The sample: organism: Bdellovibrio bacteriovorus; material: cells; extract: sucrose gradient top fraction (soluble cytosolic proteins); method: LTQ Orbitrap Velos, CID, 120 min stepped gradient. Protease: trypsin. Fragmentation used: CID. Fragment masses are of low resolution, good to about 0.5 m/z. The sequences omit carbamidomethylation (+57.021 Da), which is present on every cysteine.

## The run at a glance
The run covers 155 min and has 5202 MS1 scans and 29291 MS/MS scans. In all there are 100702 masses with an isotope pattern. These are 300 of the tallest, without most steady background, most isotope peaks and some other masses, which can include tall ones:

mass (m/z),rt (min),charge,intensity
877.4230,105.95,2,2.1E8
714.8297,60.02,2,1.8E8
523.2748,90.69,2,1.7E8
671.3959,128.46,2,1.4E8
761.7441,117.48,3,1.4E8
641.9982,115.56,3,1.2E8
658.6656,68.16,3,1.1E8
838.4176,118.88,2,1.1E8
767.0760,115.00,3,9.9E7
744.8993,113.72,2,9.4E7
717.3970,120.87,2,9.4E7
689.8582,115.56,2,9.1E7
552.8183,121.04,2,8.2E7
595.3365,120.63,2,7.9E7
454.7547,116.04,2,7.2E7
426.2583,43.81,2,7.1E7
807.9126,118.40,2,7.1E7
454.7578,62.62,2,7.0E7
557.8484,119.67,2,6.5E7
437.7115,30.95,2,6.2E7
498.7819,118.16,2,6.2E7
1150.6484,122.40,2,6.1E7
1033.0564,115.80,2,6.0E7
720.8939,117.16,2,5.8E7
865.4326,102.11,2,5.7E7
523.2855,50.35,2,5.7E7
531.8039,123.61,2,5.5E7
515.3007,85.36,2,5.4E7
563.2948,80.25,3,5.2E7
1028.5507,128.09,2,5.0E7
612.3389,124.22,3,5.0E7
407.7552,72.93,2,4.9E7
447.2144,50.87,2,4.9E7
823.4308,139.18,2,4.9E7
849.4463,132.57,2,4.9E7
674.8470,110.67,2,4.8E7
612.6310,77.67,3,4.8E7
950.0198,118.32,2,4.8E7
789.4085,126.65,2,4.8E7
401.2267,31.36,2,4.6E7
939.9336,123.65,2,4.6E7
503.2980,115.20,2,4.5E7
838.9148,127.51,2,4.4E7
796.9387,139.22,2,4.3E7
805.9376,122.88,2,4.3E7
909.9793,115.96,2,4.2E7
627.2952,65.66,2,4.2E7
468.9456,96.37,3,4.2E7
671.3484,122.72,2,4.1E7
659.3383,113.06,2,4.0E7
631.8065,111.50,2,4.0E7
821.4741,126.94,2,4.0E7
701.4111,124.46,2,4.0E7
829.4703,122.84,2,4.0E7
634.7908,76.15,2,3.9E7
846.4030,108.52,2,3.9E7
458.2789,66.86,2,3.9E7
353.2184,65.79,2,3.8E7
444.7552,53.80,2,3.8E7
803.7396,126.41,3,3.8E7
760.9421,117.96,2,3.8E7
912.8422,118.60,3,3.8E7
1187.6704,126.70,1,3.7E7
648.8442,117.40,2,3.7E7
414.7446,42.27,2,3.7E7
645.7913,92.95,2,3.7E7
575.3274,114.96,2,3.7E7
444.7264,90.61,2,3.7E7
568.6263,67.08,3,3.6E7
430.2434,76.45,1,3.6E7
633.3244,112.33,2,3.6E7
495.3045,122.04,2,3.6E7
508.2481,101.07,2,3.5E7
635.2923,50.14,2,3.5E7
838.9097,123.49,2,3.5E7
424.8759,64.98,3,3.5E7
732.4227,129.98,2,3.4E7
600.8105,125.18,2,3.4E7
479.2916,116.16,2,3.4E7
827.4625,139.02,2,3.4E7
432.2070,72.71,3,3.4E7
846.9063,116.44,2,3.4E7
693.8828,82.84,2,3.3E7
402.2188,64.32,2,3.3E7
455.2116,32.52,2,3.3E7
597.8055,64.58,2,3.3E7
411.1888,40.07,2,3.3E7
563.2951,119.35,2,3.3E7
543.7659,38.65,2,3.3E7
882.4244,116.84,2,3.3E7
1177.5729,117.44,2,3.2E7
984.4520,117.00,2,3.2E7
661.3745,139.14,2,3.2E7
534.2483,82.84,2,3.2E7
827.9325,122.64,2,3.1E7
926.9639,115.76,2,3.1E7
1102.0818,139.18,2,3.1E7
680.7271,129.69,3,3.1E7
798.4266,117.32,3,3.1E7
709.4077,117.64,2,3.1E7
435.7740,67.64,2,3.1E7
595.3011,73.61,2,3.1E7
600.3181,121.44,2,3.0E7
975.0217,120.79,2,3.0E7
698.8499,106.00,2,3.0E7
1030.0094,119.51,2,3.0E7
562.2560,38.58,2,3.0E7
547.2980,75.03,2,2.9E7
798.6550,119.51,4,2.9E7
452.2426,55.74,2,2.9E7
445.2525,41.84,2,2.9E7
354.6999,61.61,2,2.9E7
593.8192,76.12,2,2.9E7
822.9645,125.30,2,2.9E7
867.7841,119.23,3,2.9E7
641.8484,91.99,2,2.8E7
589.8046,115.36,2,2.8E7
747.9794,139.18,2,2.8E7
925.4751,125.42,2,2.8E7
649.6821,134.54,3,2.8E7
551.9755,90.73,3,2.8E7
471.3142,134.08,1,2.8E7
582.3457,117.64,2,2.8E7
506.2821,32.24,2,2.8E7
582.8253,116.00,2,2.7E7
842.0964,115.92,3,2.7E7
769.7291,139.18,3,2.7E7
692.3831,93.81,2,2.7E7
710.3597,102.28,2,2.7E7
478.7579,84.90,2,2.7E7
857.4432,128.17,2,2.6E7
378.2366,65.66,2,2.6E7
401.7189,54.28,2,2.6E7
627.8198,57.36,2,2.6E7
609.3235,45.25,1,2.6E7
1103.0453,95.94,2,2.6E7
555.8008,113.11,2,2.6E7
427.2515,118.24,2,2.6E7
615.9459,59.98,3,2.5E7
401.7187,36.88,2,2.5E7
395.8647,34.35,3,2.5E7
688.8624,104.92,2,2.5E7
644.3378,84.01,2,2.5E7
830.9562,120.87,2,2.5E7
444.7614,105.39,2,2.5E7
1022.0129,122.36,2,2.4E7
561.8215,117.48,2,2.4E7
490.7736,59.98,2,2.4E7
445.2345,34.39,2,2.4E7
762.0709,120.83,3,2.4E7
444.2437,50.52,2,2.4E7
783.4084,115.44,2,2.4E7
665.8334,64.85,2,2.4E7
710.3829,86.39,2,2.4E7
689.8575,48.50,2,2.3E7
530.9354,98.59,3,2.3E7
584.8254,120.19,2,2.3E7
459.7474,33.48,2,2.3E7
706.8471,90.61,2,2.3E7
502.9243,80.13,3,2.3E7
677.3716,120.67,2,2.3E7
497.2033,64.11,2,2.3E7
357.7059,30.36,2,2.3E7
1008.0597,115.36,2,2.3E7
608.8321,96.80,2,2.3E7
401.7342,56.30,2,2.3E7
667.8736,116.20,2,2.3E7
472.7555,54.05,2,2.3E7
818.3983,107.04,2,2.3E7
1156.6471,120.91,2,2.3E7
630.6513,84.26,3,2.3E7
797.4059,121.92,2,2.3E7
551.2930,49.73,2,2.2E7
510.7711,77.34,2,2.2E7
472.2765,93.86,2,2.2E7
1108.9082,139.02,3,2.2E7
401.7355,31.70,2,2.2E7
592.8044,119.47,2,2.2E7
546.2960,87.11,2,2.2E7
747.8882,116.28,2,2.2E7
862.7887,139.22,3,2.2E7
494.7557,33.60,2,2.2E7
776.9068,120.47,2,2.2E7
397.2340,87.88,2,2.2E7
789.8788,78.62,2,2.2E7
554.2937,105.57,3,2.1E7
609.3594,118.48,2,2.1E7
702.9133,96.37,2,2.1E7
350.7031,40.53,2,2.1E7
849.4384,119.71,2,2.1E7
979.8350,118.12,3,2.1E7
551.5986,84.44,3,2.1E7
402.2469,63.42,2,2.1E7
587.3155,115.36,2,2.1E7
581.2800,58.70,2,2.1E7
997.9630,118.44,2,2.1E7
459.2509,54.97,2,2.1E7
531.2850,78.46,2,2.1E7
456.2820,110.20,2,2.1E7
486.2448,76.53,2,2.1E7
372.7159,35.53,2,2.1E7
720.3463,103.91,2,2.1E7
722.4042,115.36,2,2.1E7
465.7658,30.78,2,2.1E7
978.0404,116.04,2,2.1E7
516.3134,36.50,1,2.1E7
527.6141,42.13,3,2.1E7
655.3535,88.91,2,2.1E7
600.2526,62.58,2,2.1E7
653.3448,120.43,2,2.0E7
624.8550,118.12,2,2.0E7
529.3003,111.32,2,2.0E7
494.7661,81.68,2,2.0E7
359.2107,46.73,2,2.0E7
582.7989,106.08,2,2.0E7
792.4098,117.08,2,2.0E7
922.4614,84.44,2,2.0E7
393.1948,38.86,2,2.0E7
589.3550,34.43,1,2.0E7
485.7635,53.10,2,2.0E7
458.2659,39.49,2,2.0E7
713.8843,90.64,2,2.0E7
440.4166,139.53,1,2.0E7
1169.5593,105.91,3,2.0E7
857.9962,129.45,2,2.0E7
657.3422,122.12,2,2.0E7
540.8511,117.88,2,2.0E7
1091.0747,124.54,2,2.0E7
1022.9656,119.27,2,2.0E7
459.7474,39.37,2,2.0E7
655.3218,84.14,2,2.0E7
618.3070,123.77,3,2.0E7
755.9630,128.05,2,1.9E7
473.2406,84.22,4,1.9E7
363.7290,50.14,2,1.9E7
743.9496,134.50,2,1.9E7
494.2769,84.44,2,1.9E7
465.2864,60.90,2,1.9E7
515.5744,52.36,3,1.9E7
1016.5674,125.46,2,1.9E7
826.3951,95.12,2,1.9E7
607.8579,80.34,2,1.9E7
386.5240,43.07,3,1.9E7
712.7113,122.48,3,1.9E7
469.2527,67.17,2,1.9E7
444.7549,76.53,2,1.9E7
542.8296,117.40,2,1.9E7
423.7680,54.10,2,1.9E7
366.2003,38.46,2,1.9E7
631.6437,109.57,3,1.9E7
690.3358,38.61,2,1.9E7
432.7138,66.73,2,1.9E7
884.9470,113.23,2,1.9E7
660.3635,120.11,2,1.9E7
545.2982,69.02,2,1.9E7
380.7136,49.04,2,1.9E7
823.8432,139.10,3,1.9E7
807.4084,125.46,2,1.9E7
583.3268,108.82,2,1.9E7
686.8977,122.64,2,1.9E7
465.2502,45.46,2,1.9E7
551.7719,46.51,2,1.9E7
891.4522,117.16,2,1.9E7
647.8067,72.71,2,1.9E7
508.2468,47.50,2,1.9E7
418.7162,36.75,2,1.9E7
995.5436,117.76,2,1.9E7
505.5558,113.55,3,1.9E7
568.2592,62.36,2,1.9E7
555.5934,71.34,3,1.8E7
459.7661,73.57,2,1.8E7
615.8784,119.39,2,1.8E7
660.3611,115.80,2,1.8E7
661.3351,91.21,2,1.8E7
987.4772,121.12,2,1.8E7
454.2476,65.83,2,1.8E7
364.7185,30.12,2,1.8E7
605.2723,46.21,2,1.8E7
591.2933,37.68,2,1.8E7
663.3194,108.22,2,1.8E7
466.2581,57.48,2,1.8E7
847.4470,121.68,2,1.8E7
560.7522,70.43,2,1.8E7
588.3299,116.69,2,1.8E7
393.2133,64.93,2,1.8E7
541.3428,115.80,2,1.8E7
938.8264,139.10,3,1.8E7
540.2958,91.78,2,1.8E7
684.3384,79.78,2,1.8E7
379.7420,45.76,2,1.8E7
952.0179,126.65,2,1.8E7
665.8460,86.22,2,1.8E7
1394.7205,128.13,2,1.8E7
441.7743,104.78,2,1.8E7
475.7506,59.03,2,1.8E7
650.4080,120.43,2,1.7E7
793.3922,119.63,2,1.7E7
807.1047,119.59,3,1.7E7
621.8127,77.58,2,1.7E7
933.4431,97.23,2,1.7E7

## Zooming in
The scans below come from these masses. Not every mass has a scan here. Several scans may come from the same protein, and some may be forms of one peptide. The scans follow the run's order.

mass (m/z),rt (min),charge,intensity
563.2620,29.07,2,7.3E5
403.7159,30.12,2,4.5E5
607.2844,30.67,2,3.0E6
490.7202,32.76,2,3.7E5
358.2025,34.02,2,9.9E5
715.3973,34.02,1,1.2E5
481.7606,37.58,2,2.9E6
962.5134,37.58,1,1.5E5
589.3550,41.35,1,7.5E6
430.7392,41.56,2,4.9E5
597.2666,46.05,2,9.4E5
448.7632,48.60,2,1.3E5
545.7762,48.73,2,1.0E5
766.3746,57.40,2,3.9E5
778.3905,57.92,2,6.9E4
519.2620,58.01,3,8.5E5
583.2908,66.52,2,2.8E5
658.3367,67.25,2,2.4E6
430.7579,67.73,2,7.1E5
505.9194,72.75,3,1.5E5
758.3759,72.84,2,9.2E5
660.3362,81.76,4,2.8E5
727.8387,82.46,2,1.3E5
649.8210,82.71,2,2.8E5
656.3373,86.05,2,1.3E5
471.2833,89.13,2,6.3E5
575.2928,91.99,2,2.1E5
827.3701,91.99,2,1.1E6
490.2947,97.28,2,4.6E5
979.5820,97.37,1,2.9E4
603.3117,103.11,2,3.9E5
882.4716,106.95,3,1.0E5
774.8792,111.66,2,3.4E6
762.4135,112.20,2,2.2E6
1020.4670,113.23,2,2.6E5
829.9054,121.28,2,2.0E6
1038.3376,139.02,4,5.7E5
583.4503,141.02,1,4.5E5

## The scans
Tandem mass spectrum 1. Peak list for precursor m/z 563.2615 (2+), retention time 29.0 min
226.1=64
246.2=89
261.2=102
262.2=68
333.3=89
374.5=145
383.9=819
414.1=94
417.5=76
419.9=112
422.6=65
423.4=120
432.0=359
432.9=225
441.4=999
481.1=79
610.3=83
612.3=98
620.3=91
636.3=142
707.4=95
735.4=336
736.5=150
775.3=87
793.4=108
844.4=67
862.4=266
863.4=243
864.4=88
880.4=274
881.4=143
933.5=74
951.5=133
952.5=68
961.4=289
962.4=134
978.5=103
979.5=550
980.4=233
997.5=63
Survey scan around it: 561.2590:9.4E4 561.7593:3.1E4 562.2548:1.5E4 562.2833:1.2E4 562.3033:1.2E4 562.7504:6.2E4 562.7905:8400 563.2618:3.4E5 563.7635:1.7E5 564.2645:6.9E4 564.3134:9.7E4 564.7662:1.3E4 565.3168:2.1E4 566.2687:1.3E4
Fragment assignments:
441.4: y7(2+)
383.9: y6(2+)
979.5: b8
961.4: b8-18
880.4: b7
862.4: b7-18
980.4: b8+i
951.5: a8
793.4: b6
978.5: y8-18
612.3: b5-18
333.3: y3
246.2: y2
775.3: b6-18
610.3: y5
Top hit: EDDRNYSVK
Probability correct: 99%
Other contenders: none

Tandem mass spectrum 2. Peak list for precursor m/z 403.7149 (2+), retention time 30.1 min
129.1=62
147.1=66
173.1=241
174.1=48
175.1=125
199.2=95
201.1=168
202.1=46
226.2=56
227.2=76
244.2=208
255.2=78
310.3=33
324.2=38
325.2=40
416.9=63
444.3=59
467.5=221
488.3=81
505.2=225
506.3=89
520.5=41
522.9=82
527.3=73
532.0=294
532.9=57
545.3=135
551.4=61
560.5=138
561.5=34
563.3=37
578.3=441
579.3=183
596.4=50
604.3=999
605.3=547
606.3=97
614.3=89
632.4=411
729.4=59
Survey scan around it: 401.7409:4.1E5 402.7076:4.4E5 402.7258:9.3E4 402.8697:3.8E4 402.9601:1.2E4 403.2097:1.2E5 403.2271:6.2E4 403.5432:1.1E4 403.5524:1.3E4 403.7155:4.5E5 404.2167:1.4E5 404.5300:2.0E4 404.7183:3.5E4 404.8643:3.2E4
Fragment assignments: none made
Top hit: not identified

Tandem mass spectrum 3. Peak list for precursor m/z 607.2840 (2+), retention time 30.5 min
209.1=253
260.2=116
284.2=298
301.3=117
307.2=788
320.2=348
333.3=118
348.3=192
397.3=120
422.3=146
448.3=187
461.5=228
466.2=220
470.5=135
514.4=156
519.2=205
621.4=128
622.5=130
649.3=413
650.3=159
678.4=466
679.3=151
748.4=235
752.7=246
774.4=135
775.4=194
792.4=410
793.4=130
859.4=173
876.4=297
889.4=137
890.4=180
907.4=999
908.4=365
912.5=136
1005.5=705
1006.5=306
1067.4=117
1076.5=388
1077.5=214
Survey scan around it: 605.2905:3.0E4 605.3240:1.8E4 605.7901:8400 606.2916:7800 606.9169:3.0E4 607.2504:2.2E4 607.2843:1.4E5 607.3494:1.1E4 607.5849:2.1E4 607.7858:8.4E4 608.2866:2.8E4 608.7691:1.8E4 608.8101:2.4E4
Fragment assignments:
907.4: b8
307.2: y2
1005.5: y8
678.4: b6
649.3: y5
792.4: b7
1076.5: y9
908.4: b8+i
320.2: b3-18
1006.5: y8+i
876.4: y7
209.1: b2
748.4: y6
466.2: b4
1077.5: y9+i
519.2: y4-17
775.4: b7-17
448.3: b4-18
890.4: b8-17
859.4: y7-17
650.3: y5+i
679.3: b6+i
422.3: y3
889.4: b8-18
774.4: b7-18
793.4: b7+i
1067.4: b9
Top hit: HAEQVLNDCK
Probability correct: 99%
Other contenders: none

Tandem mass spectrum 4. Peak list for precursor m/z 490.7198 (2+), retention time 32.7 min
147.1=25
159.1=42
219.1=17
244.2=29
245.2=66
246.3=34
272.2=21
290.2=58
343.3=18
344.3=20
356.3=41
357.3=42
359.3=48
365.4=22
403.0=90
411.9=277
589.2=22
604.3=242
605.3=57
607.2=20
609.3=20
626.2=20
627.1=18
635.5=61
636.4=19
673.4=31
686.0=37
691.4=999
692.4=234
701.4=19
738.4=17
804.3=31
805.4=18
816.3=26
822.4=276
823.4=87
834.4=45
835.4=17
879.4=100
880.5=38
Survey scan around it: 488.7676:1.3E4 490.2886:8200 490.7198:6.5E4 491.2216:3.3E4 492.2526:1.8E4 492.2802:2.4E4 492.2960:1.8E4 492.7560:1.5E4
Fragment assignments:
691.4: y6
411.9: y7(2+)
822.4: y7
604.3: y5
692.4: y6+i
879.4: y8
403.0: y7-18(2+)
823.4: y7+i
245.2: y4(2+)
290.2: b3
605.3: y5+i
359.3: b4-18
834.4: b8
357.3: y3-17
159.1: b2
356.3: y3-18
880.5: y8+i
246.3: y2
804.3: y7-18
673.4: y6-18
816.3: b8-18
147.1: y1
589.2: b6-18
272.2: b3-18
607.2: b6
835.4: b8+i
Top hit: TGMSDDQVK
Probability correct: 99%
Other contenders: none

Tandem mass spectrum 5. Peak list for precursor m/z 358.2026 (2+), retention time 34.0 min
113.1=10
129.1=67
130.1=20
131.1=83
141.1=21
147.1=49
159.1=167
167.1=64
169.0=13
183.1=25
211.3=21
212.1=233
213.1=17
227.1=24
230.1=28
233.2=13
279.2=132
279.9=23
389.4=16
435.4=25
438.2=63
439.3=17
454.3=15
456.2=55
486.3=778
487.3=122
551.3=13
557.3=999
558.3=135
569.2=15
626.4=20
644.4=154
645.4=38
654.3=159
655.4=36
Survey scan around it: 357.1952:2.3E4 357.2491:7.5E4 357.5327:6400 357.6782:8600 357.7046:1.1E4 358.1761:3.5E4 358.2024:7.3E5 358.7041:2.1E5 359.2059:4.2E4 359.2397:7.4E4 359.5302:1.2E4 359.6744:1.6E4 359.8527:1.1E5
Fragment assignments:
557.3: y5
486.3: y4
212.1: b3-18
159.1: b2
644.4: y6
558.3: y5+i
279.2: y5(2+)
487.3: y4+i
131.1: a2
129.1: y1-18
438.2: b5-18
456.2: b5
147.1: y1
645.4: y6+i
230.1: b3
141.1: b2-18
626.4: y6-18
439.3: b5-18+i
551.3: b6-18
Top hit: ASAPELK
Probability correct: 99%
Other contenders: none

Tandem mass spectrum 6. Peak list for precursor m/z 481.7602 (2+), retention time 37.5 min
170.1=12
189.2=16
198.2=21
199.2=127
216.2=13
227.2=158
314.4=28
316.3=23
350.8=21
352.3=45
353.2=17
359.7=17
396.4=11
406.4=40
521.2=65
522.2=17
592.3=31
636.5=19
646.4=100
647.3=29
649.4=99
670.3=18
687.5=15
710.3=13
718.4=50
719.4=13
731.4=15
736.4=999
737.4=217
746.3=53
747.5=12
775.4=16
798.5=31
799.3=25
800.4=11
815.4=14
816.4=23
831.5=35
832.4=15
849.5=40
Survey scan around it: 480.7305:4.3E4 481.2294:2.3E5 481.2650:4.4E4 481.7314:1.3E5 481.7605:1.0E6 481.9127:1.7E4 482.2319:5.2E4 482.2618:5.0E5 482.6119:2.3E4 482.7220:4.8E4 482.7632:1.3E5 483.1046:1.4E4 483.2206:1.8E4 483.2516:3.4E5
Fragment assignments:
736.4: y8
737.4: y8+i
227.2: b2
199.2: a2
649.4: y7
521.2: y5
718.4: y8-18
406.4: y4
849.5: y9
831.5: y9-18
592.3: y6
798.5: b9-18
314.4: b3
816.4: b9
316.3: y7-18(2+)
522.2: y5+i
Top hit: ILSGADTTGK
Probability correct: 99%
Other contenders: none

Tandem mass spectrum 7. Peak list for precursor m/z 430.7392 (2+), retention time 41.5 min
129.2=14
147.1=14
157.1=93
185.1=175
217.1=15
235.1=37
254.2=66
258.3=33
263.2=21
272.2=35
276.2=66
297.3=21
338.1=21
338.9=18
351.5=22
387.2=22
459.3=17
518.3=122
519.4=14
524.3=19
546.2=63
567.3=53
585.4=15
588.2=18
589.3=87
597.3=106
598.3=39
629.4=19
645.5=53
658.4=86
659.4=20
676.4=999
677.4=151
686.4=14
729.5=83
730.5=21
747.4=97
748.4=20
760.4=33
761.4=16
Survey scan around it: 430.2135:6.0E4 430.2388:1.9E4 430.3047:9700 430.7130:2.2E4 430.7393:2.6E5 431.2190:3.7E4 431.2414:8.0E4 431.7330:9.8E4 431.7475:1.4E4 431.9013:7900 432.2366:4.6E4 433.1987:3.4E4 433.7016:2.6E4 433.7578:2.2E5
Fragment assignments:
676.4: y6
185.1: b2
677.4: y6+i
518.3: y4
747.4: y7
157.1: a2
589.3: y5
658.4: y6-18
729.5: y7-18
254.2: b3-18
276.2: y2
567.3: b6-18
272.2: b3
258.3: y2-18
387.2: y3-18
730.5: y7-18+i
748.4: y7+i
585.4: b6
147.1: y1
519.4: y4+i
Top hit: LASALEEK
Probability correct: 99%
Other contenders: none

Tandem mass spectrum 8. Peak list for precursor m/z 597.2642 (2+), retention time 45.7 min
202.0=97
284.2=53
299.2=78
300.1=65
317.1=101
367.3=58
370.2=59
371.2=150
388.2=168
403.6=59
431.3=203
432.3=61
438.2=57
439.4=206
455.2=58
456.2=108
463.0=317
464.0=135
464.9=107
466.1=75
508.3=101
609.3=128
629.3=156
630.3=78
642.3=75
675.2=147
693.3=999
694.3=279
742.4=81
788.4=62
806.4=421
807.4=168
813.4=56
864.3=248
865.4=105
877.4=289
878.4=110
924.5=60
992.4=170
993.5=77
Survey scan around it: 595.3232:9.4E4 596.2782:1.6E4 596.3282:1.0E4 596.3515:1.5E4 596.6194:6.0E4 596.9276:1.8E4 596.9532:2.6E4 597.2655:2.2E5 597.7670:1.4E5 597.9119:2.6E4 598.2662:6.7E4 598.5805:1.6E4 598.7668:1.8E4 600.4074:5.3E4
Fragment assignments:
693.3: y5
806.4: y6
877.4: y7
694.3: y5+i
439.4: y7(2+)
431.3: y3
992.4: y8
388.2: b4
807.4: y6+i
371.2: b4-17
675.2: y5-18
878.4: y7+i
317.1: b3
202.0: b2
299.2: b3-18
993.5: y8+i
788.4: y6-18
432.3: y3+i
370.2: b4-18
284.2: y2
Top hit: NSDALFDM[Oxidation]HK
Probability correct: 99%
Other contenders: none

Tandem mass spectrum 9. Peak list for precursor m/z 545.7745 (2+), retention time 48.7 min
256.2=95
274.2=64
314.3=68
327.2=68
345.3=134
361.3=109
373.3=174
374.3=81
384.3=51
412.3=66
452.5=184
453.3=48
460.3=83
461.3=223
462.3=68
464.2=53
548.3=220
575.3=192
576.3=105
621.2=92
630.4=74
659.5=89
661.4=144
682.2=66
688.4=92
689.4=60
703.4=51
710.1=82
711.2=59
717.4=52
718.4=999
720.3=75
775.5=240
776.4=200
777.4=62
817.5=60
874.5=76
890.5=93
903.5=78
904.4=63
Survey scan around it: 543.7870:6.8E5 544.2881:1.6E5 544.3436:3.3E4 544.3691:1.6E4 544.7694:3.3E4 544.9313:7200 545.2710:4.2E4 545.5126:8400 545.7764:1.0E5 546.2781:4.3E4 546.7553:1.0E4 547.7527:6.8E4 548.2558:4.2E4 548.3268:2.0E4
Fragment assignments:
718.4: y7
461.3: y4
548.3: y5
373.3: b4
661.4: y6
345.3: a4
256.2: b3-18
374.3: y3
874.5: y9
630.4: b7
462.3: y4+i
412.3: b5-18
274.2: b3
817.5: y8
717.4: b8
Top hit: DTGVGISSAQR
Probability correct: 90%
Other contenders: none

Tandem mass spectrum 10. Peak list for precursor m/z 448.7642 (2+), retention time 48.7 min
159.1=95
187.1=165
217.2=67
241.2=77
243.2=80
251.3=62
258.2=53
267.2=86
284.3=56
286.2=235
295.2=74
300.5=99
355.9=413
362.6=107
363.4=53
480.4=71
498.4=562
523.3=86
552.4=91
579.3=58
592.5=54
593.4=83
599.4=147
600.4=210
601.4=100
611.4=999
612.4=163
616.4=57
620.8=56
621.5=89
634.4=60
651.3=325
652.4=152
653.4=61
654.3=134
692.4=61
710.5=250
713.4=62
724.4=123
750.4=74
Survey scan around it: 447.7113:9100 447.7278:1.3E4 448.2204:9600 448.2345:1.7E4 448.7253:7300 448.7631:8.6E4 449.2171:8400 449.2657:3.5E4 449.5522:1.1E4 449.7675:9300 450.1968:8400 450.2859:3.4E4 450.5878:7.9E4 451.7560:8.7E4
Fragment assignments:
611.4: y5
498.4: y4
355.9: y6(2+)
710.5: y6
286.2: b3
187.1: b2
612.4: y5+i
159.1: a2
267.2: y2-17
593.4: y5-18
750.4: b7
480.4: y4-18
284.3: y2
258.2: a3
Top hit: DAVITLHK
Probability correct: 85%
Other contenders: none

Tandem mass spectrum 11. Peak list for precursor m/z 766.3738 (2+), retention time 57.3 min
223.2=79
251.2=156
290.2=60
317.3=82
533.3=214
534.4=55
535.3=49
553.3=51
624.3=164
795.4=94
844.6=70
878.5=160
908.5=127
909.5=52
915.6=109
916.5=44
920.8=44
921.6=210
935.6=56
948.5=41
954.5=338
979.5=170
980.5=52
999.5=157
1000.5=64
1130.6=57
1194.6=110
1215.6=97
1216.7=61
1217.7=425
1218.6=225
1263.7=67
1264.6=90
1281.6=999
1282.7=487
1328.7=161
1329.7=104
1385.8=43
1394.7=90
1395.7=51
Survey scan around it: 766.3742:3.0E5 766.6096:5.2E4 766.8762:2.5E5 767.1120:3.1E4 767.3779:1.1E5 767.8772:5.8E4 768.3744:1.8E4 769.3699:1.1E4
Fragment assignments:
1281.6: y12
1282.7: y12+i
533.3: y5
979.5: y9
624.3: b6
1328.7: b12
999.5: b9
251.2: b2
908.5: y8
1194.6: y11
1329.7: b12+i
1215.6: b11
795.4: y7
1394.7: y13
1264.6: y12-17
317.3: y3
223.2: a2
1263.7: y12-18
1000.5: b9+i
1216.7: b11+i
534.4: y5+i
909.5: y8+i
980.5: y9+i
553.3: b5
1395.7: y13+i
1385.8: b13
Top hit: HISSQALM[Oxidation]DSEIGK
Probability correct: 99%
Other contenders: none

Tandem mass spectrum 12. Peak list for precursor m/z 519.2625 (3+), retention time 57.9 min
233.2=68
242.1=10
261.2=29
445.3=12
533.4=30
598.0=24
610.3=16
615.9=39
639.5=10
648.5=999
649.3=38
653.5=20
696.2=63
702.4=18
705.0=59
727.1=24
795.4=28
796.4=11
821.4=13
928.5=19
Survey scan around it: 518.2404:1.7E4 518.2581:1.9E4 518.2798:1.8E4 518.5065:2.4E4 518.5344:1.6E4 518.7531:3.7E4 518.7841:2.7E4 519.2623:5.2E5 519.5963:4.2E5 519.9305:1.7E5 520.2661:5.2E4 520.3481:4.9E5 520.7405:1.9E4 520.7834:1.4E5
Fragment assignments:
648.5: y12(2+)
233.2: a2
705.0: y13(2+)
533.4: y10(2+)
261.2: b2
598.0: y11(2+)
928.5: y9
702.4: y7
445.3: y4
Top hit: FITEHPEAADAVQK
Probability correct: 99%
Other contenders: none

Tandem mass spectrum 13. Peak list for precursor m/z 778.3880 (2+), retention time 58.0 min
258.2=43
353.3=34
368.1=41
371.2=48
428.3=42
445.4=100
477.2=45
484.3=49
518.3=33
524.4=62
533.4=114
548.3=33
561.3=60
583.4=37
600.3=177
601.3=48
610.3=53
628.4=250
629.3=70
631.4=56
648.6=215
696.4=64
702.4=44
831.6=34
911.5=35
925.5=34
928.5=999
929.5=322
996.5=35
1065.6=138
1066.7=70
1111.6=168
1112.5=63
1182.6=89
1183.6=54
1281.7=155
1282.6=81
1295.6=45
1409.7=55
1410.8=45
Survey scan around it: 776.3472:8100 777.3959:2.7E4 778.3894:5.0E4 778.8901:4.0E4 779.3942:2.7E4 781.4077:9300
Same neutral mass as scan 12, at another charge and at about the same time. Recurring here: that scan's y4, y7, y9, y10(2+) and y12(2+).
Fragment assignments:
928.5: y9
929.5: y9+i
628.4: b5
648.6: y12(2+)
600.3: a5
1111.6: b10
1281.7: b12
1065.6: y10
533.4: y10(2+)
445.4: y4
1182.6: b11
1282.6: b12+i
629.3: b5+i
1066.7: y10+i
1112.5: b10+i
524.4: y10-18(2+)
631.4: y6
1409.7: b13
1183.6: b11+i
610.3: b5-18
1410.8: b13+i
1295.6: y12
702.4: y7
258.2: y2-17
428.3: y4-17
911.5: y9-17
996.5: b9
925.5: b8
831.6: y8
Top hit: FITEHPEAADAVQK
Probability correct: 99%
Other contenders: none

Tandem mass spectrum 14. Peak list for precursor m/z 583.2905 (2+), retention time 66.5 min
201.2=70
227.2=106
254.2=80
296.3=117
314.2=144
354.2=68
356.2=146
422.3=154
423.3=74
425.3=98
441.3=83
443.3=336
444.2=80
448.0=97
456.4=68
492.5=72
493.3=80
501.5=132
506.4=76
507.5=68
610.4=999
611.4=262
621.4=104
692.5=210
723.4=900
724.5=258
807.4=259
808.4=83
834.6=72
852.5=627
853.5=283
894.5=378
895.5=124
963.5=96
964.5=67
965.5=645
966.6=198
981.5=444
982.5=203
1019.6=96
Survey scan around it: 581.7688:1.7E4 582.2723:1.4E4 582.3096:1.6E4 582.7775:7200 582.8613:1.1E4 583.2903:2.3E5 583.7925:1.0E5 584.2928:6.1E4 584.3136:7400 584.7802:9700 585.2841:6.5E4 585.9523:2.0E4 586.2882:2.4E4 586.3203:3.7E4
Fragment assignments:
965.5: y9
894.5: y8
807.4: y7 or b8
692.5: y6
966.6: y9+i
895.5: y8+i
621.4: y5
448.0: y8(2+)
1019.6: b10
254.2: b3-18
201.2: b2
Top hit: VTASDAM[Oxidation]DVIK
Probability correct: 95%
Other contenders: none

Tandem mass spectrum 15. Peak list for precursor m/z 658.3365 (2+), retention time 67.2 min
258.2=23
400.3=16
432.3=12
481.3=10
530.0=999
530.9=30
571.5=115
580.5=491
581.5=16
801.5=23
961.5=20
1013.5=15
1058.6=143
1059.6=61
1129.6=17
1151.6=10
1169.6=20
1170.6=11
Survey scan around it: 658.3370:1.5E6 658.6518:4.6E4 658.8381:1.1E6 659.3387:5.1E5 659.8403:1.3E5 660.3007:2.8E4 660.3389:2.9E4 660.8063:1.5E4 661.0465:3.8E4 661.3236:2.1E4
Fragment assignments:
530.0: y9(2+)
580.5: y10(2+)
1058.6: y9
571.5: y10-18(2+)
1059.6: y9+i
258.2: b3
801.5: y7
1169.6: b11
961.5: y8
1013.5: b9
432.3: y4
1170.6: b11+i
1151.6: b11-18
Top hit: GVTPCQQLEGVK
Probability correct: 99%
Other contenders: none

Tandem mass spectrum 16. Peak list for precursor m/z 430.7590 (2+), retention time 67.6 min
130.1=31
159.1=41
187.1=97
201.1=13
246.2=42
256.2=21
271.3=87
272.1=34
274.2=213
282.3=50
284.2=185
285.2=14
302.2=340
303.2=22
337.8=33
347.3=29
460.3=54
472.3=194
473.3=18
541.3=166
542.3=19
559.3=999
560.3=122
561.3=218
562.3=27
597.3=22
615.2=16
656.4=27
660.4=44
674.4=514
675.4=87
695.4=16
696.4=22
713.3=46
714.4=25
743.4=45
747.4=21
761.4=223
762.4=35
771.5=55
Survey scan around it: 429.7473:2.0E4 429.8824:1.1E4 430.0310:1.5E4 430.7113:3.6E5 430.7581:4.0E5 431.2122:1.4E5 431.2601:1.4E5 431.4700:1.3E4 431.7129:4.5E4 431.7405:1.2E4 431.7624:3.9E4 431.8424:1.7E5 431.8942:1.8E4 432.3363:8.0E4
Fragment assignments:
674.4: y6
761.4: y7
561.3: y5
187.1: b2
675.4: y6+i
460.3: y4
282.3: b3-18
743.4: y7-18
159.1: a2
762.4: y7+i
337.8: y6(2+)
130.1: y1-17
347.3: y3
562.3: y5+i
656.4: y6-18
714.4: b7
696.4: b7-18
Top hit: VSLTLAEK
Probability correct: 85%
Other contenders: none

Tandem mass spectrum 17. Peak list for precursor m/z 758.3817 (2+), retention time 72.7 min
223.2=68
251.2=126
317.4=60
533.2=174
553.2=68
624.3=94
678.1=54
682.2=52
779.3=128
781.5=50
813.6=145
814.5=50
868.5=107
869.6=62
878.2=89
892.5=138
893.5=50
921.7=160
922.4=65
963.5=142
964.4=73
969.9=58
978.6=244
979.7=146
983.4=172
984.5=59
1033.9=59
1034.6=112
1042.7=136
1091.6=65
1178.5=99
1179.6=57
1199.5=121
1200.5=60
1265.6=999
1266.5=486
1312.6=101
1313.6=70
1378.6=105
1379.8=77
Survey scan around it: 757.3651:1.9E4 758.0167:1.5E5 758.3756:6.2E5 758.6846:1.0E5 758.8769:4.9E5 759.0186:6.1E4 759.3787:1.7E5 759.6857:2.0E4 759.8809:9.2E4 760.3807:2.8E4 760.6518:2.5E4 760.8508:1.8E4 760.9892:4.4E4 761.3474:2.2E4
Compared with scan 11, this peptide measures about 15.98 Da lighter. Shared peaks include that scan's b2, b5, b6, y3 and y5. Shifted by that mass: scan 11's b9 to 983.4, b11 to 1199.5, b12 to 1312.6, y7 to 779.3, y8 to 892.5.
Fragment assignments:
1265.6: y12
1266.5: y12+i
533.2: y5
983.4: b9
963.5: y9
892.5: y8
779.3: y7
251.2: b2
1199.5: b11
868.5: b8
1378.6: y13
1312.6: b12
1178.5: y11
624.3: b6
1379.8: y13+i
964.4: y9+i
1313.6: b12+i
223.2: a2
553.2: b5
1091.6: y10
869.6: b8+i
1200.5: b11+i
317.4: y3
984.5: b9+i
1179.6: y11+i
893.5: y8+i
Top hit: HISSQALMDSEIGK
Probability correct: 90%
Other contenders: none

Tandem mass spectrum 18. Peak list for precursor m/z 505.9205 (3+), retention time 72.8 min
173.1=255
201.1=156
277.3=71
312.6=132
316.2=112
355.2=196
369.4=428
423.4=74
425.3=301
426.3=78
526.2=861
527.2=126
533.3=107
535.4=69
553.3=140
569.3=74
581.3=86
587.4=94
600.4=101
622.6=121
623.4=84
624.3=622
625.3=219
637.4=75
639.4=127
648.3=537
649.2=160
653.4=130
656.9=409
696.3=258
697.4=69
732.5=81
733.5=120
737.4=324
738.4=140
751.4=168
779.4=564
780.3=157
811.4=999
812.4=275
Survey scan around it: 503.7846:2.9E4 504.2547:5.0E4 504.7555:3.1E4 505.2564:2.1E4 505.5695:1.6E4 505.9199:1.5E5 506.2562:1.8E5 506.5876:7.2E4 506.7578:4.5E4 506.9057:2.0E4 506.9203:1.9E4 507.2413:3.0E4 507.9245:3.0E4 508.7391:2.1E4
The same neutral mass as scan 17, in a different charge state and at about the same time. Shared peaks include scan 17's b5, b6, y5 and y7.
Fragment assignments:
624.3: b6
779.4: y7
648.3: y6
369.4: b7(2+)
656.9: b12(2+)
737.4: b7
425.3: b4
625.3: b6+i
649.2: y6+i
780.3: y7+i
553.3: b5
738.4: b7+i
312.6: b6(2+)
533.3: y5
600.4: b11(2+)
426.3: b4+i
277.3: b5(2+)
Top hit: HISSQALMDSEIGK
Probability correct: 99%
Other contenders: none

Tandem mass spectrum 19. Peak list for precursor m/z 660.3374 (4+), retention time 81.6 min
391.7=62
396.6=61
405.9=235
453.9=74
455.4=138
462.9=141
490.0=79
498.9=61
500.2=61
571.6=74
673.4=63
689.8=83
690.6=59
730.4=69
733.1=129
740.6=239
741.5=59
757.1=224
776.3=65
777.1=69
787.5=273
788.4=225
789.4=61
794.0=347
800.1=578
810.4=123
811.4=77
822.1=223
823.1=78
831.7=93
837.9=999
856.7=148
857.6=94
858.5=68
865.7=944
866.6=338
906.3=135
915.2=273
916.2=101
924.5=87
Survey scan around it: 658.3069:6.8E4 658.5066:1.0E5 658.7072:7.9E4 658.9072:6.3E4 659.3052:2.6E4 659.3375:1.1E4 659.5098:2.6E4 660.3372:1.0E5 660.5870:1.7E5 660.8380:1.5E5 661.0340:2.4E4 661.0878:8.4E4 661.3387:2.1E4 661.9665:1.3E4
Fragment assignments:
837.9: y23(3+)
865.7: y15(2+)
800.1: y22(3+)
787.5: y7
915.2: y16(2+)
740.6: y13(2+)
405.9: b8(2+)
822.1: y14(2+)
856.7: y15-18(2+)
462.9: y8(2+)
455.4: b9(2+)
733.1: y20(3+)
810.4: b8
924.5: y8
689.8: y12(2+)
811.4: b8+i
730.4: y6
776.3: b15(2+)
673.4: b7
500.2: y4
Top hit: KLEASGSHVSYTAYGYHGTEVLIR
Probability correct: 99%
Other contenders: none

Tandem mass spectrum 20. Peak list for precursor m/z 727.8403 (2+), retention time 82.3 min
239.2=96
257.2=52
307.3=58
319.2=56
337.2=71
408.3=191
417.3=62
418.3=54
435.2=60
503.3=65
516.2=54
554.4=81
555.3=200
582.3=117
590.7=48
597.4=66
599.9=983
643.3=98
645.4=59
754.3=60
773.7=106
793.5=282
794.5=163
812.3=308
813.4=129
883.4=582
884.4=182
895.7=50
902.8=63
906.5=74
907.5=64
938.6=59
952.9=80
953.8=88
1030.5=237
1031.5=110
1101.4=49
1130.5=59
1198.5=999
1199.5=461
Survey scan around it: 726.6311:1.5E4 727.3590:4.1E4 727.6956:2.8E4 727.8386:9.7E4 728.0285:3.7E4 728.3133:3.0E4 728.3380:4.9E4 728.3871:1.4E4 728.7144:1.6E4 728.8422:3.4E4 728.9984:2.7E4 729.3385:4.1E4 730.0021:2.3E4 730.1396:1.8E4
Fragment assignments:
1198.5: y10
599.9: y10(2+)
883.4: y7
1199.5: y10+i
812.3: y6
1030.5: y8
555.3: b5-17
408.3: b4-17
884.4: y7+i
813.4: y6+i
582.3: y4
1031.5: y8+i
643.3: b6
239.2: b2-18
554.4: b5-18
337.2: b3-17
417.3: y3-18
435.2: y3
754.3: b7-18
1130.5: b10-18
307.3: y2
257.2: b2
1101.4: y9
Top hit: QQPAFAETFQCK
Probability correct: 99%
Other contenders: none

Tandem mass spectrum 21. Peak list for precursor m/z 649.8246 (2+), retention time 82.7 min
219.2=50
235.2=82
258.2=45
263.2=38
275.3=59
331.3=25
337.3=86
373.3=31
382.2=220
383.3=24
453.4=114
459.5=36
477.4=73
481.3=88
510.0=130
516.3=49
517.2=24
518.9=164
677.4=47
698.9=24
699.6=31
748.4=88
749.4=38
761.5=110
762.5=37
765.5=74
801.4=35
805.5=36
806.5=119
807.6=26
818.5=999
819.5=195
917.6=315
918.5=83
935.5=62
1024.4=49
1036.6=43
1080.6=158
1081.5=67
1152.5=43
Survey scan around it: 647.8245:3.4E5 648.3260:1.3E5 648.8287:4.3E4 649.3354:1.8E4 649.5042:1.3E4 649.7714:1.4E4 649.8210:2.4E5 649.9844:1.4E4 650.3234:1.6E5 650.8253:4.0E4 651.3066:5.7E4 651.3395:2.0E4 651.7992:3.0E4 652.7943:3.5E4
Fragment assignments:
818.5: y8
917.6: y9
382.2: b3
819.5: y8+i
1080.6: y10
453.4: a4
761.5: y7
481.3: b4
748.4: b7-17
918.5: y9+i
765.5: b7
477.4: y4
1081.5: y10+i
275.3: y2
219.2: b2
1024.4: b10
516.3: y5-18
258.2: y2-17
1152.5: b11
749.4: b7-17+i
762.5: y7+i
805.5: b8-17
801.4: y8-17
373.3: y3-17
383.3: b3+i
Top hit: FAYVGNIGSDQK
Probability correct: 99%
Other contenders: none

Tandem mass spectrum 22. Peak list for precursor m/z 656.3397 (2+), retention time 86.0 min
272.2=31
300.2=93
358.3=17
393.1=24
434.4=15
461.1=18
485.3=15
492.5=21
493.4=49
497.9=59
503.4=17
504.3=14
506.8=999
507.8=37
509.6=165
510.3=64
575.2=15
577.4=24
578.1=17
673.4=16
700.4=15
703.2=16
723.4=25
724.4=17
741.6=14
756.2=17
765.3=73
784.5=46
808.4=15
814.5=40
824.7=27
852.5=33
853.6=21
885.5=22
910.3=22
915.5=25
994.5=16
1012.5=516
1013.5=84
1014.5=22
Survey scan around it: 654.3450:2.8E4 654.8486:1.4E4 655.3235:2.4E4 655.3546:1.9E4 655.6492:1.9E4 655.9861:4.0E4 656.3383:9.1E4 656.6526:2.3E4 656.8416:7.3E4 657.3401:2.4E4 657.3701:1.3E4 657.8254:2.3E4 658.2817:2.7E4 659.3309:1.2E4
Fragment assignments:
506.8: y9(2+)
1012.5: y9
300.2: b2
1013.5: y9+i
497.9: y9-18(2+)
814.5: y7
272.2: a2
915.5: y8
Top hit: LWPTNNLDNPK
Probability correct: 98%
Other contenders: none

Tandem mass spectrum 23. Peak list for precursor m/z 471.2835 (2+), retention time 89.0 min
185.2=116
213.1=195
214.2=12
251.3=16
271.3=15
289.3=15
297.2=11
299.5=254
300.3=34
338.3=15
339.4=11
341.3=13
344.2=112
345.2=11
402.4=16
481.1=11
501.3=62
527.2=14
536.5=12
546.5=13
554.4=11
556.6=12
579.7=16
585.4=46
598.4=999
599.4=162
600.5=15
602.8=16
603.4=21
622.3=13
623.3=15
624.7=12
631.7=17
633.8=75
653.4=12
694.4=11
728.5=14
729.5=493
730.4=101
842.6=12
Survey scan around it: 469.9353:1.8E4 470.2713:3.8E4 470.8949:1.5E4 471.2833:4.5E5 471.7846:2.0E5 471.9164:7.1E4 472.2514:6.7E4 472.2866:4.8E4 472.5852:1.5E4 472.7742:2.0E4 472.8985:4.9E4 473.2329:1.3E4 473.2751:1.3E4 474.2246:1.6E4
Fragment assignments:
598.4: y5
729.5: y6
299.5: y5(2+)
213.1: b2
599.4: y5+i
185.2: a2
344.2: b3
730.4: y6+i
501.3: y4
Top hit: VIMPVLNR
Probability correct: 99%
Other contenders: none

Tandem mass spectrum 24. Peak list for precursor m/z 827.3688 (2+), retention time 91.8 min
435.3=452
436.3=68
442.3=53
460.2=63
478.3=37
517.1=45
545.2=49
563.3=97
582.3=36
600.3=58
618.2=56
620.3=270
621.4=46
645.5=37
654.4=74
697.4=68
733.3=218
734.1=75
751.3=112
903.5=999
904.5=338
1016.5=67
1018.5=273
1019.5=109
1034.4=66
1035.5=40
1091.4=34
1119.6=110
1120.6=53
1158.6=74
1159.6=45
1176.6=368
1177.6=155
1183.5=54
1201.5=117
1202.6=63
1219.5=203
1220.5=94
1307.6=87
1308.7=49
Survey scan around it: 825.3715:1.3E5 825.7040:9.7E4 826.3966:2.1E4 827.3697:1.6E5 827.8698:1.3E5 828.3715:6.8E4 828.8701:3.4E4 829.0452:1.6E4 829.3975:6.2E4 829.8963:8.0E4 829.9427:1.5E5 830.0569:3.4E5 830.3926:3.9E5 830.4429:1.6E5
Fragment assignments:
903.5: y7
435.3: y3
1176.6: y10
904.5: y7+i
1018.5: y8
620.3: y5
733.3: b8-18 or y13(2+)
1219.5: b12
1177.6: y10+i
1201.5: b12-18
751.3: b8
1119.6: y9
1019.5: y8+i
563.3: y4
1220.5: b12+i
1307.6: y11
654.4: y11(2+)
1158.6: y10-18
436.3: y3+i
1016.5: b10-18
1034.4: b10
460.2: b5-18
618.2: b7-18
1120.6: y9+i
1308.7: y11+i
621.4: y5+i
517.1: b6-18
1035.5: b10+i
478.3: b5
1091.4: b11
Top hit: STGTMGTDPWGQPYR
Probability correct: 99%
Other contenders: none

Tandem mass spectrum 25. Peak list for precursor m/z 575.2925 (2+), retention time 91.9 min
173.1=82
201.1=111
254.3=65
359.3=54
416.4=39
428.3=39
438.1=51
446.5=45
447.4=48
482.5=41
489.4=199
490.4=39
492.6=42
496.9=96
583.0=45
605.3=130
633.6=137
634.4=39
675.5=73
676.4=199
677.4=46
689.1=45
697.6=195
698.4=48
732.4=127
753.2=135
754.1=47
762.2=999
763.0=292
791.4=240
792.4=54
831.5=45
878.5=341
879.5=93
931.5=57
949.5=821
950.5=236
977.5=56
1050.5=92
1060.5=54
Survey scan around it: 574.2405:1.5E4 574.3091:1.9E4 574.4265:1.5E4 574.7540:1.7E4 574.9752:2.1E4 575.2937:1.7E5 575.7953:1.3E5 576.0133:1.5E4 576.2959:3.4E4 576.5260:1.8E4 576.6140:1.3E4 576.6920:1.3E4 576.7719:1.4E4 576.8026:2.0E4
Relative to scan 14, this peptide measures about 16.00 Da lighter. The peaks in common include that scan's b2. Shifted by that mass: that scan's y5 to 605.3, y6 to 676.4, y8 to 878.5, y9 to 949.5.
Fragment assignments:
949.5: y9
878.5: y8
791.4: y7
950.5: y9+i
676.4: y6
605.3: y5
201.1: b2
879.5: y8+i
1050.5: y10
173.1: a2
254.3: b3-18
931.5: y9-18
792.4: y7+i
677.4: y6+i
Top hit: VTASDAMDVIK
Probability correct: 99%
Other contenders: none

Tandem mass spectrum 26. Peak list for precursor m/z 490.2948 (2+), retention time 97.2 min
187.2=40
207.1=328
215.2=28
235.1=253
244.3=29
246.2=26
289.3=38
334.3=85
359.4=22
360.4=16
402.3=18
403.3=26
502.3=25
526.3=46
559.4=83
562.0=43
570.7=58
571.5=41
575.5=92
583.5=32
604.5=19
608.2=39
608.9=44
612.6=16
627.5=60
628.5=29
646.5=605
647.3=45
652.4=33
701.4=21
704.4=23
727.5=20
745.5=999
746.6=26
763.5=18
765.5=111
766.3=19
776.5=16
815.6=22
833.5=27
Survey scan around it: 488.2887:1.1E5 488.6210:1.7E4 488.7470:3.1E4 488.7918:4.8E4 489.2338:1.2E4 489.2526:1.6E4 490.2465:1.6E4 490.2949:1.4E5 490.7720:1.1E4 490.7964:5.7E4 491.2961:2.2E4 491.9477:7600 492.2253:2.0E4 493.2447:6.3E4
Fragment assignments:
745.5: y7
646.5: y6
207.1: a2
235.1: b2
334.3: b3
559.4: y5
647.3: y6+i
833.5: b8
403.3: b4-18
746.6: y7+i
246.2: y2
502.3: b5-18
815.6: b8-18
359.4: y3
727.5: y7-18
Top hit: SFVSVTLVK
Probability correct: 99%
Other contenders: none

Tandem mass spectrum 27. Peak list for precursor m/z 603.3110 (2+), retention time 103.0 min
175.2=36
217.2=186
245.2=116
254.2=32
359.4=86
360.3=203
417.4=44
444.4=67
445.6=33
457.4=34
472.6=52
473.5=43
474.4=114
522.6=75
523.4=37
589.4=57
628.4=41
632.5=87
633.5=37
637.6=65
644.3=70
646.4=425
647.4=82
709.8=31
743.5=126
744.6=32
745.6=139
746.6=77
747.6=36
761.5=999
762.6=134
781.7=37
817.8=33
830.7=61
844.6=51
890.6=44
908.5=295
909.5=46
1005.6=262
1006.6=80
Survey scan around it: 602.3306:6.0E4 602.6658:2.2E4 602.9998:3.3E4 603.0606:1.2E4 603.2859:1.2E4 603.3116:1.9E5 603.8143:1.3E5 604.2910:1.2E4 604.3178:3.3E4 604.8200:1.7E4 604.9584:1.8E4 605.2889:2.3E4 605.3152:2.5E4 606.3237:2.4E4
Fragment assignments:
761.5: y7
646.4: y6
908.5: y8
1005.6: y9
762.6: y7+i
743.5: y7-18
359.4: y3
647.4: y6+i
1006.6: y9+i
909.5: y8+i
417.4: a4
890.6: y8-18
628.4: y6-18
175.2: y1
744.6: y7-18+i
Top hit: ISPFDGTELAR
Probability correct: 99%
Other contenders: none

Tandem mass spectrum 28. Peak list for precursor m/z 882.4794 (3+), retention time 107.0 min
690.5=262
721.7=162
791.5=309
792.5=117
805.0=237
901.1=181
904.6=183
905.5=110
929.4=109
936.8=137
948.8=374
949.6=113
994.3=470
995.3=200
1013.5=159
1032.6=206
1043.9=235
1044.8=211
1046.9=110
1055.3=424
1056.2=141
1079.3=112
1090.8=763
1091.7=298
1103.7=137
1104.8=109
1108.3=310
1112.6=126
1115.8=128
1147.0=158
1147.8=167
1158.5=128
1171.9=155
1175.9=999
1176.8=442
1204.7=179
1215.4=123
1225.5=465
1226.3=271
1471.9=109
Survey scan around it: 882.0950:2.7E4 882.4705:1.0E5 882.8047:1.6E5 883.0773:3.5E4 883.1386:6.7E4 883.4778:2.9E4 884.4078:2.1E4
Fragment assignments:
1175.9: y24(2+)
1090.8: y22(2+)
1225.5: y25(2+)
1055.3: y21(2+)
948.8: y19(2+)
791.5: y8
690.5: y7
805.0: y16(2+)
1032.6: y10
904.6: y9
1204.7: y12
1103.7: y11
792.5: y8+i
905.5: y9+i
1104.8: y11+i
1471.9: y15
Top hit: VPVGLANVSEAHGPITAQLTGQGSSVR
Probability correct: 90%
Other contenders: none

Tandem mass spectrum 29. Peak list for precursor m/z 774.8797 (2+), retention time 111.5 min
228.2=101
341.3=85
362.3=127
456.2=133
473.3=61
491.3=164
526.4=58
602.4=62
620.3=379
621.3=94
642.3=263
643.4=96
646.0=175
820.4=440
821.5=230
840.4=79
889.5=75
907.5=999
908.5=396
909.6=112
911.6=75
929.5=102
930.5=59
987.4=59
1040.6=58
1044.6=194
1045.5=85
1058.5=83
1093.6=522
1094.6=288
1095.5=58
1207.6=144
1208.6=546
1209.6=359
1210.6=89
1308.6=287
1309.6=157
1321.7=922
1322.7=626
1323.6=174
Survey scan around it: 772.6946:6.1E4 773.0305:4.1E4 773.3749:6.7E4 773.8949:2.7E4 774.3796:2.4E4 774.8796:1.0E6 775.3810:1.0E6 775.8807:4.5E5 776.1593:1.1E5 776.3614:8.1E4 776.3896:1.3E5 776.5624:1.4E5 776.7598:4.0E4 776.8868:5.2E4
Fragment assignments:
907.5: y8
1321.7: y11
1322.7: y11+i
1208.6: y10
1093.6: y9
820.4: y7
908.5: y8+i
620.3: y5
1209.6: y10+i
1094.6: y9+i
642.3: b5
821.5: y7+i
491.3: y4
456.2: b4
362.3: y3
929.5: b8
228.2: b2
643.4: b5+i
621.3: y5+i
341.3: b3
1058.5: b9
911.6: b8-18
889.5: y8-18
602.4: y5-18
473.3: y4-18
930.5: b8+i
1040.6: b9-18
Top hit: VQLDWSSIEESQK
Probability correct: 99%
Other contenders: none

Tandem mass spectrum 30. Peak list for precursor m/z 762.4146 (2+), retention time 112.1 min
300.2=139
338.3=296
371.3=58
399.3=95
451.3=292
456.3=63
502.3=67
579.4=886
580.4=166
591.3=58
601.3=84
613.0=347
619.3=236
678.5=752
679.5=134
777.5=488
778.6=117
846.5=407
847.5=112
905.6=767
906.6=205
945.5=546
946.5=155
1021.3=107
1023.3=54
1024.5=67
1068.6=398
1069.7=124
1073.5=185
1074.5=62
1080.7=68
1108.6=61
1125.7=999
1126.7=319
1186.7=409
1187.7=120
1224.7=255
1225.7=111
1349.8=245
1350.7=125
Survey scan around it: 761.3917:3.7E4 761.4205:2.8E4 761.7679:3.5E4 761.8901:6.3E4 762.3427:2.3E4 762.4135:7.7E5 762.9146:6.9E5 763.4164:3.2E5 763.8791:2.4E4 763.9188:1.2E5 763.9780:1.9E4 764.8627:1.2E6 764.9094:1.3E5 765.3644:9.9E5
Fragment assignments:
1125.7: y9
579.4: y4
905.6: y7
678.5: y5
945.5: b9
777.5: y6
1186.7: b11
846.5: b8
1068.6: y8
613.0: y10(2+)
1126.7: y9+i
338.3: y2
451.3: y3
1224.7: y10
1349.8: b12
619.3: b6
906.6: y7+i
1073.5: b10
580.4: y4+i
946.5: b9+i
300.2: b3
679.5: y5+i
1350.7: b12+i
1069.7: y8+i
1187.7: b11+i
778.6: y6+i
847.5: b8+i
1225.7: y10+i
399.3: b4
601.3: b6-18
456.3: b5
1074.5: b10+i
1108.6: y9-17
371.3: a4
591.3: a6
Top hit: AEVVGYQVVQIYR
Probability correct: 99%
Other contenders: none

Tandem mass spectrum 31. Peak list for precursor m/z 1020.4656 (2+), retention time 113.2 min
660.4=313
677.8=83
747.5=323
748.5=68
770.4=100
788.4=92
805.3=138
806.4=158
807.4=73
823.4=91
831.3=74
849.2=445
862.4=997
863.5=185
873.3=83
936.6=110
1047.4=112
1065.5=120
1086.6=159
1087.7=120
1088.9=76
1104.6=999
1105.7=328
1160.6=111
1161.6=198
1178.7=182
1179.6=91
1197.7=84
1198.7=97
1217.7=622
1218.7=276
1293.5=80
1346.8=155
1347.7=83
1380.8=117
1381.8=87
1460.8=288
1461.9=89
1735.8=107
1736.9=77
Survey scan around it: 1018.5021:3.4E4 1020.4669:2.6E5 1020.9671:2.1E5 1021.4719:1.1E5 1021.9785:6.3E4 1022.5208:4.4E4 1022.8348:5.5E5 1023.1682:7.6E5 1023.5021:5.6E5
Fragment assignments:
1104.6: y10
862.4: y8
1217.7: y11
1105.7: y10+i
747.5: y7
660.4: y6
1460.8: y13
1218.7: y11+i
1161.6: b10-17
863.5: y8+i
1178.7: b10
1086.6: y10-18
806.4: b7-17
1346.8: y12
805.3: b7-18
1087.7: y10-18+i
1065.5: b9
1380.8: b12
1047.4: b9-18
1160.6: b10-18
936.6: b8
1735.8: b15
823.4: b7
1179.6: b10+i
1461.9: y13+i
1381.8: b12+i
1347.7: y12+i
1293.5: b11
1736.9: b15+i
807.4: b7-17+i
748.5: y7+i
Top hit: SEMTMNEIEIDSNQLSAK
Probability correct: 99%
Other contenders: none

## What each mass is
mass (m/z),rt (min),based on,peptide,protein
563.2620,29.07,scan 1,EDDRNYSVK,BLUF domain-containing protein (Q6MPS8)
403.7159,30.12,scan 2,unlabelled,-
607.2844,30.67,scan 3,HAEQVLNDCK,Uncharacterized protein (Q6MKK2)
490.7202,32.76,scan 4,TGMSDDQVK,Uncharacterized protein (Q6MPA7)
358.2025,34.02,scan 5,ASAPELK,BLUF domain-containing protein (Q6MPS8)
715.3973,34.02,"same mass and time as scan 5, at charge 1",ASAPELK,BLUF domain-containing protein (Q6MPS8)
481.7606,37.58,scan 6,ILSGADTTGK,Type II secretion system protein GspG C-terminal domain-containing protein (Q6MR74)
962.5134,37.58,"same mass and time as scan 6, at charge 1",ILSGADTTGK,Type II secretion system protein GspG C-terminal domain-containing protein (Q6MR74)
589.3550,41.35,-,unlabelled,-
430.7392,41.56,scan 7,LASALEEK,2-hydroxymuconic semialdehyde dehydrogenase (Q6MQ98)
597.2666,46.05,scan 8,NSDALFDM[Oxidation]HK,Uncharacterized protein (Q6MKK2)
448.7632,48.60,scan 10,DAVITLHK,histidine kinase (Q6MQ95)
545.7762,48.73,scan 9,DTGVGISSAQR,histidine kinase (Q6MQ95)
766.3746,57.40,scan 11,HISSQALM[Oxidation]DSEIGK,Uncharacterized protein (Q6MKK2)
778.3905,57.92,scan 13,FITEHPEAADAVQK,appC
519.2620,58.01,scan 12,FITEHPEAADAVQK,appC
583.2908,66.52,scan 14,VTASDAM[Oxidation]DVIK,2-hydroxymuconic semialdehyde dehydrogenase (Q6MQ98)
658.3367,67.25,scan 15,GVTPCQQLEGVK,Uncharacterized protein (Q6MKK2)
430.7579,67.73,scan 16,VSLTLAEK,Uncharacterized protein (Q6MLR9)
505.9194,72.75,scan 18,HISSQALMDSEIGK,Uncharacterized protein (Q6MKK2)
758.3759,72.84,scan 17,HISSQALMDSEIGK,Uncharacterized protein (Q6MKK2)
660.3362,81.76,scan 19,KLEASGSHVSYTAYGYHGTEVLIR,Uncharacterized protein (Q6MKK2)
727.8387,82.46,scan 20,QQPAFAETFQCK,Metallopeptidase (Q6MHJ4)
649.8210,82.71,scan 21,FAYVGNIGSDQK,XdhC
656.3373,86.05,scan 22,LWPTNNLDNPK,Metallopeptidase (Q6MHJ4)
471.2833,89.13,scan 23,VIMPVLNR,Uncharacterized protein (Q6MKK2)
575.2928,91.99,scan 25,VTASDAMDVIK,2-hydroxymuconic semialdehyde dehydrogenase (Q6MQ98)
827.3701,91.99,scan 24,STGTMGTDPWGQPYR,Type II secretion system protein GspG C-terminal domain-containing protein (Q6MR74)
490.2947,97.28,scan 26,SFVSVTLVK,XdhC
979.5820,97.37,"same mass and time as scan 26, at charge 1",SFVSVTLVK,XdhC
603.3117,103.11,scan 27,ISPFDGTELAR,2-hydroxymuconic semialdehyde dehydrogenase (Q6MQ98)
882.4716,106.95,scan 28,VPVGLANVSEAHGPITAQLTGQGSSVR,Putative sigma factor regulation protein (Q6MIY1)
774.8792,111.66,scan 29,VQLDWSSIEESQK,Uncharacterized protein (Q6MKK2)
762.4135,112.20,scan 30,AEVVGYQVVQIYR,Type II secretion system protein GspG C-terminal domain-containing protein (Q6MR74)
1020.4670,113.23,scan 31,SEMTMNEIEIDSNQLSAK,appC
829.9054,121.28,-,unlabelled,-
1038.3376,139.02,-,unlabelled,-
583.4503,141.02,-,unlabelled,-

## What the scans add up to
- Scans 1 and 5: 2 peptides of BLUF domain-containing protein (Bd0763, Q6MPS8). These scans cover residues 69-77 and 136-142 of its 142 residues.
- Scans 3, 8, 11, 15, 17, 18, 19, 23 and 29: 7 peptides of Uncharacterized protein (Bd2386, Q6MKK2). These scans cover residues 94-105, 112-124, 166-173, 182-195, 222-245, 318-327 and 376-385 of its 430 residues.
- Scans 6, 24 and 30: 3 peptides of Type II secretion system protein GspG C-terminal domain-containing protein (Bd0224, Q6MR74). These scans cover residues 71-83, 117-131 and 134-143 of its 189 residues.
- Scans 7, 14, 25 and 27: 3 peptides of 2-hydroxymuconic semialdehyde dehydrogenase (Bd0581, Q6MQ98). These scans cover residues 23-44 and 71-78 of its 461 residues.
- Scans 9 and 10: 2 peptides of histidine kinase (Bd0584, Q6MQ95). These scans cover residues 60-67 and 452-462 of its 666 residues.
- Scans 12, 13 and 31: 2 peptides of ABC transporter, membrane spanning protein (appC, Q6ML29). These scans cover residues 2-19 and 102-115 of its 404 residues.
- Scans 20 and 22: 2 peptides of Metallopeptidase (Bd3547, Q6MHJ4). These scans cover residues 157-167 and 635-646 of its 662 residues.
- Scans 21 and 26: 2 peptides of Putative xanthine dehydrogenase accessory factor (XdhC, Q6MJY1). These scans cover residues 19-27 and 196-207 of its 260 residues.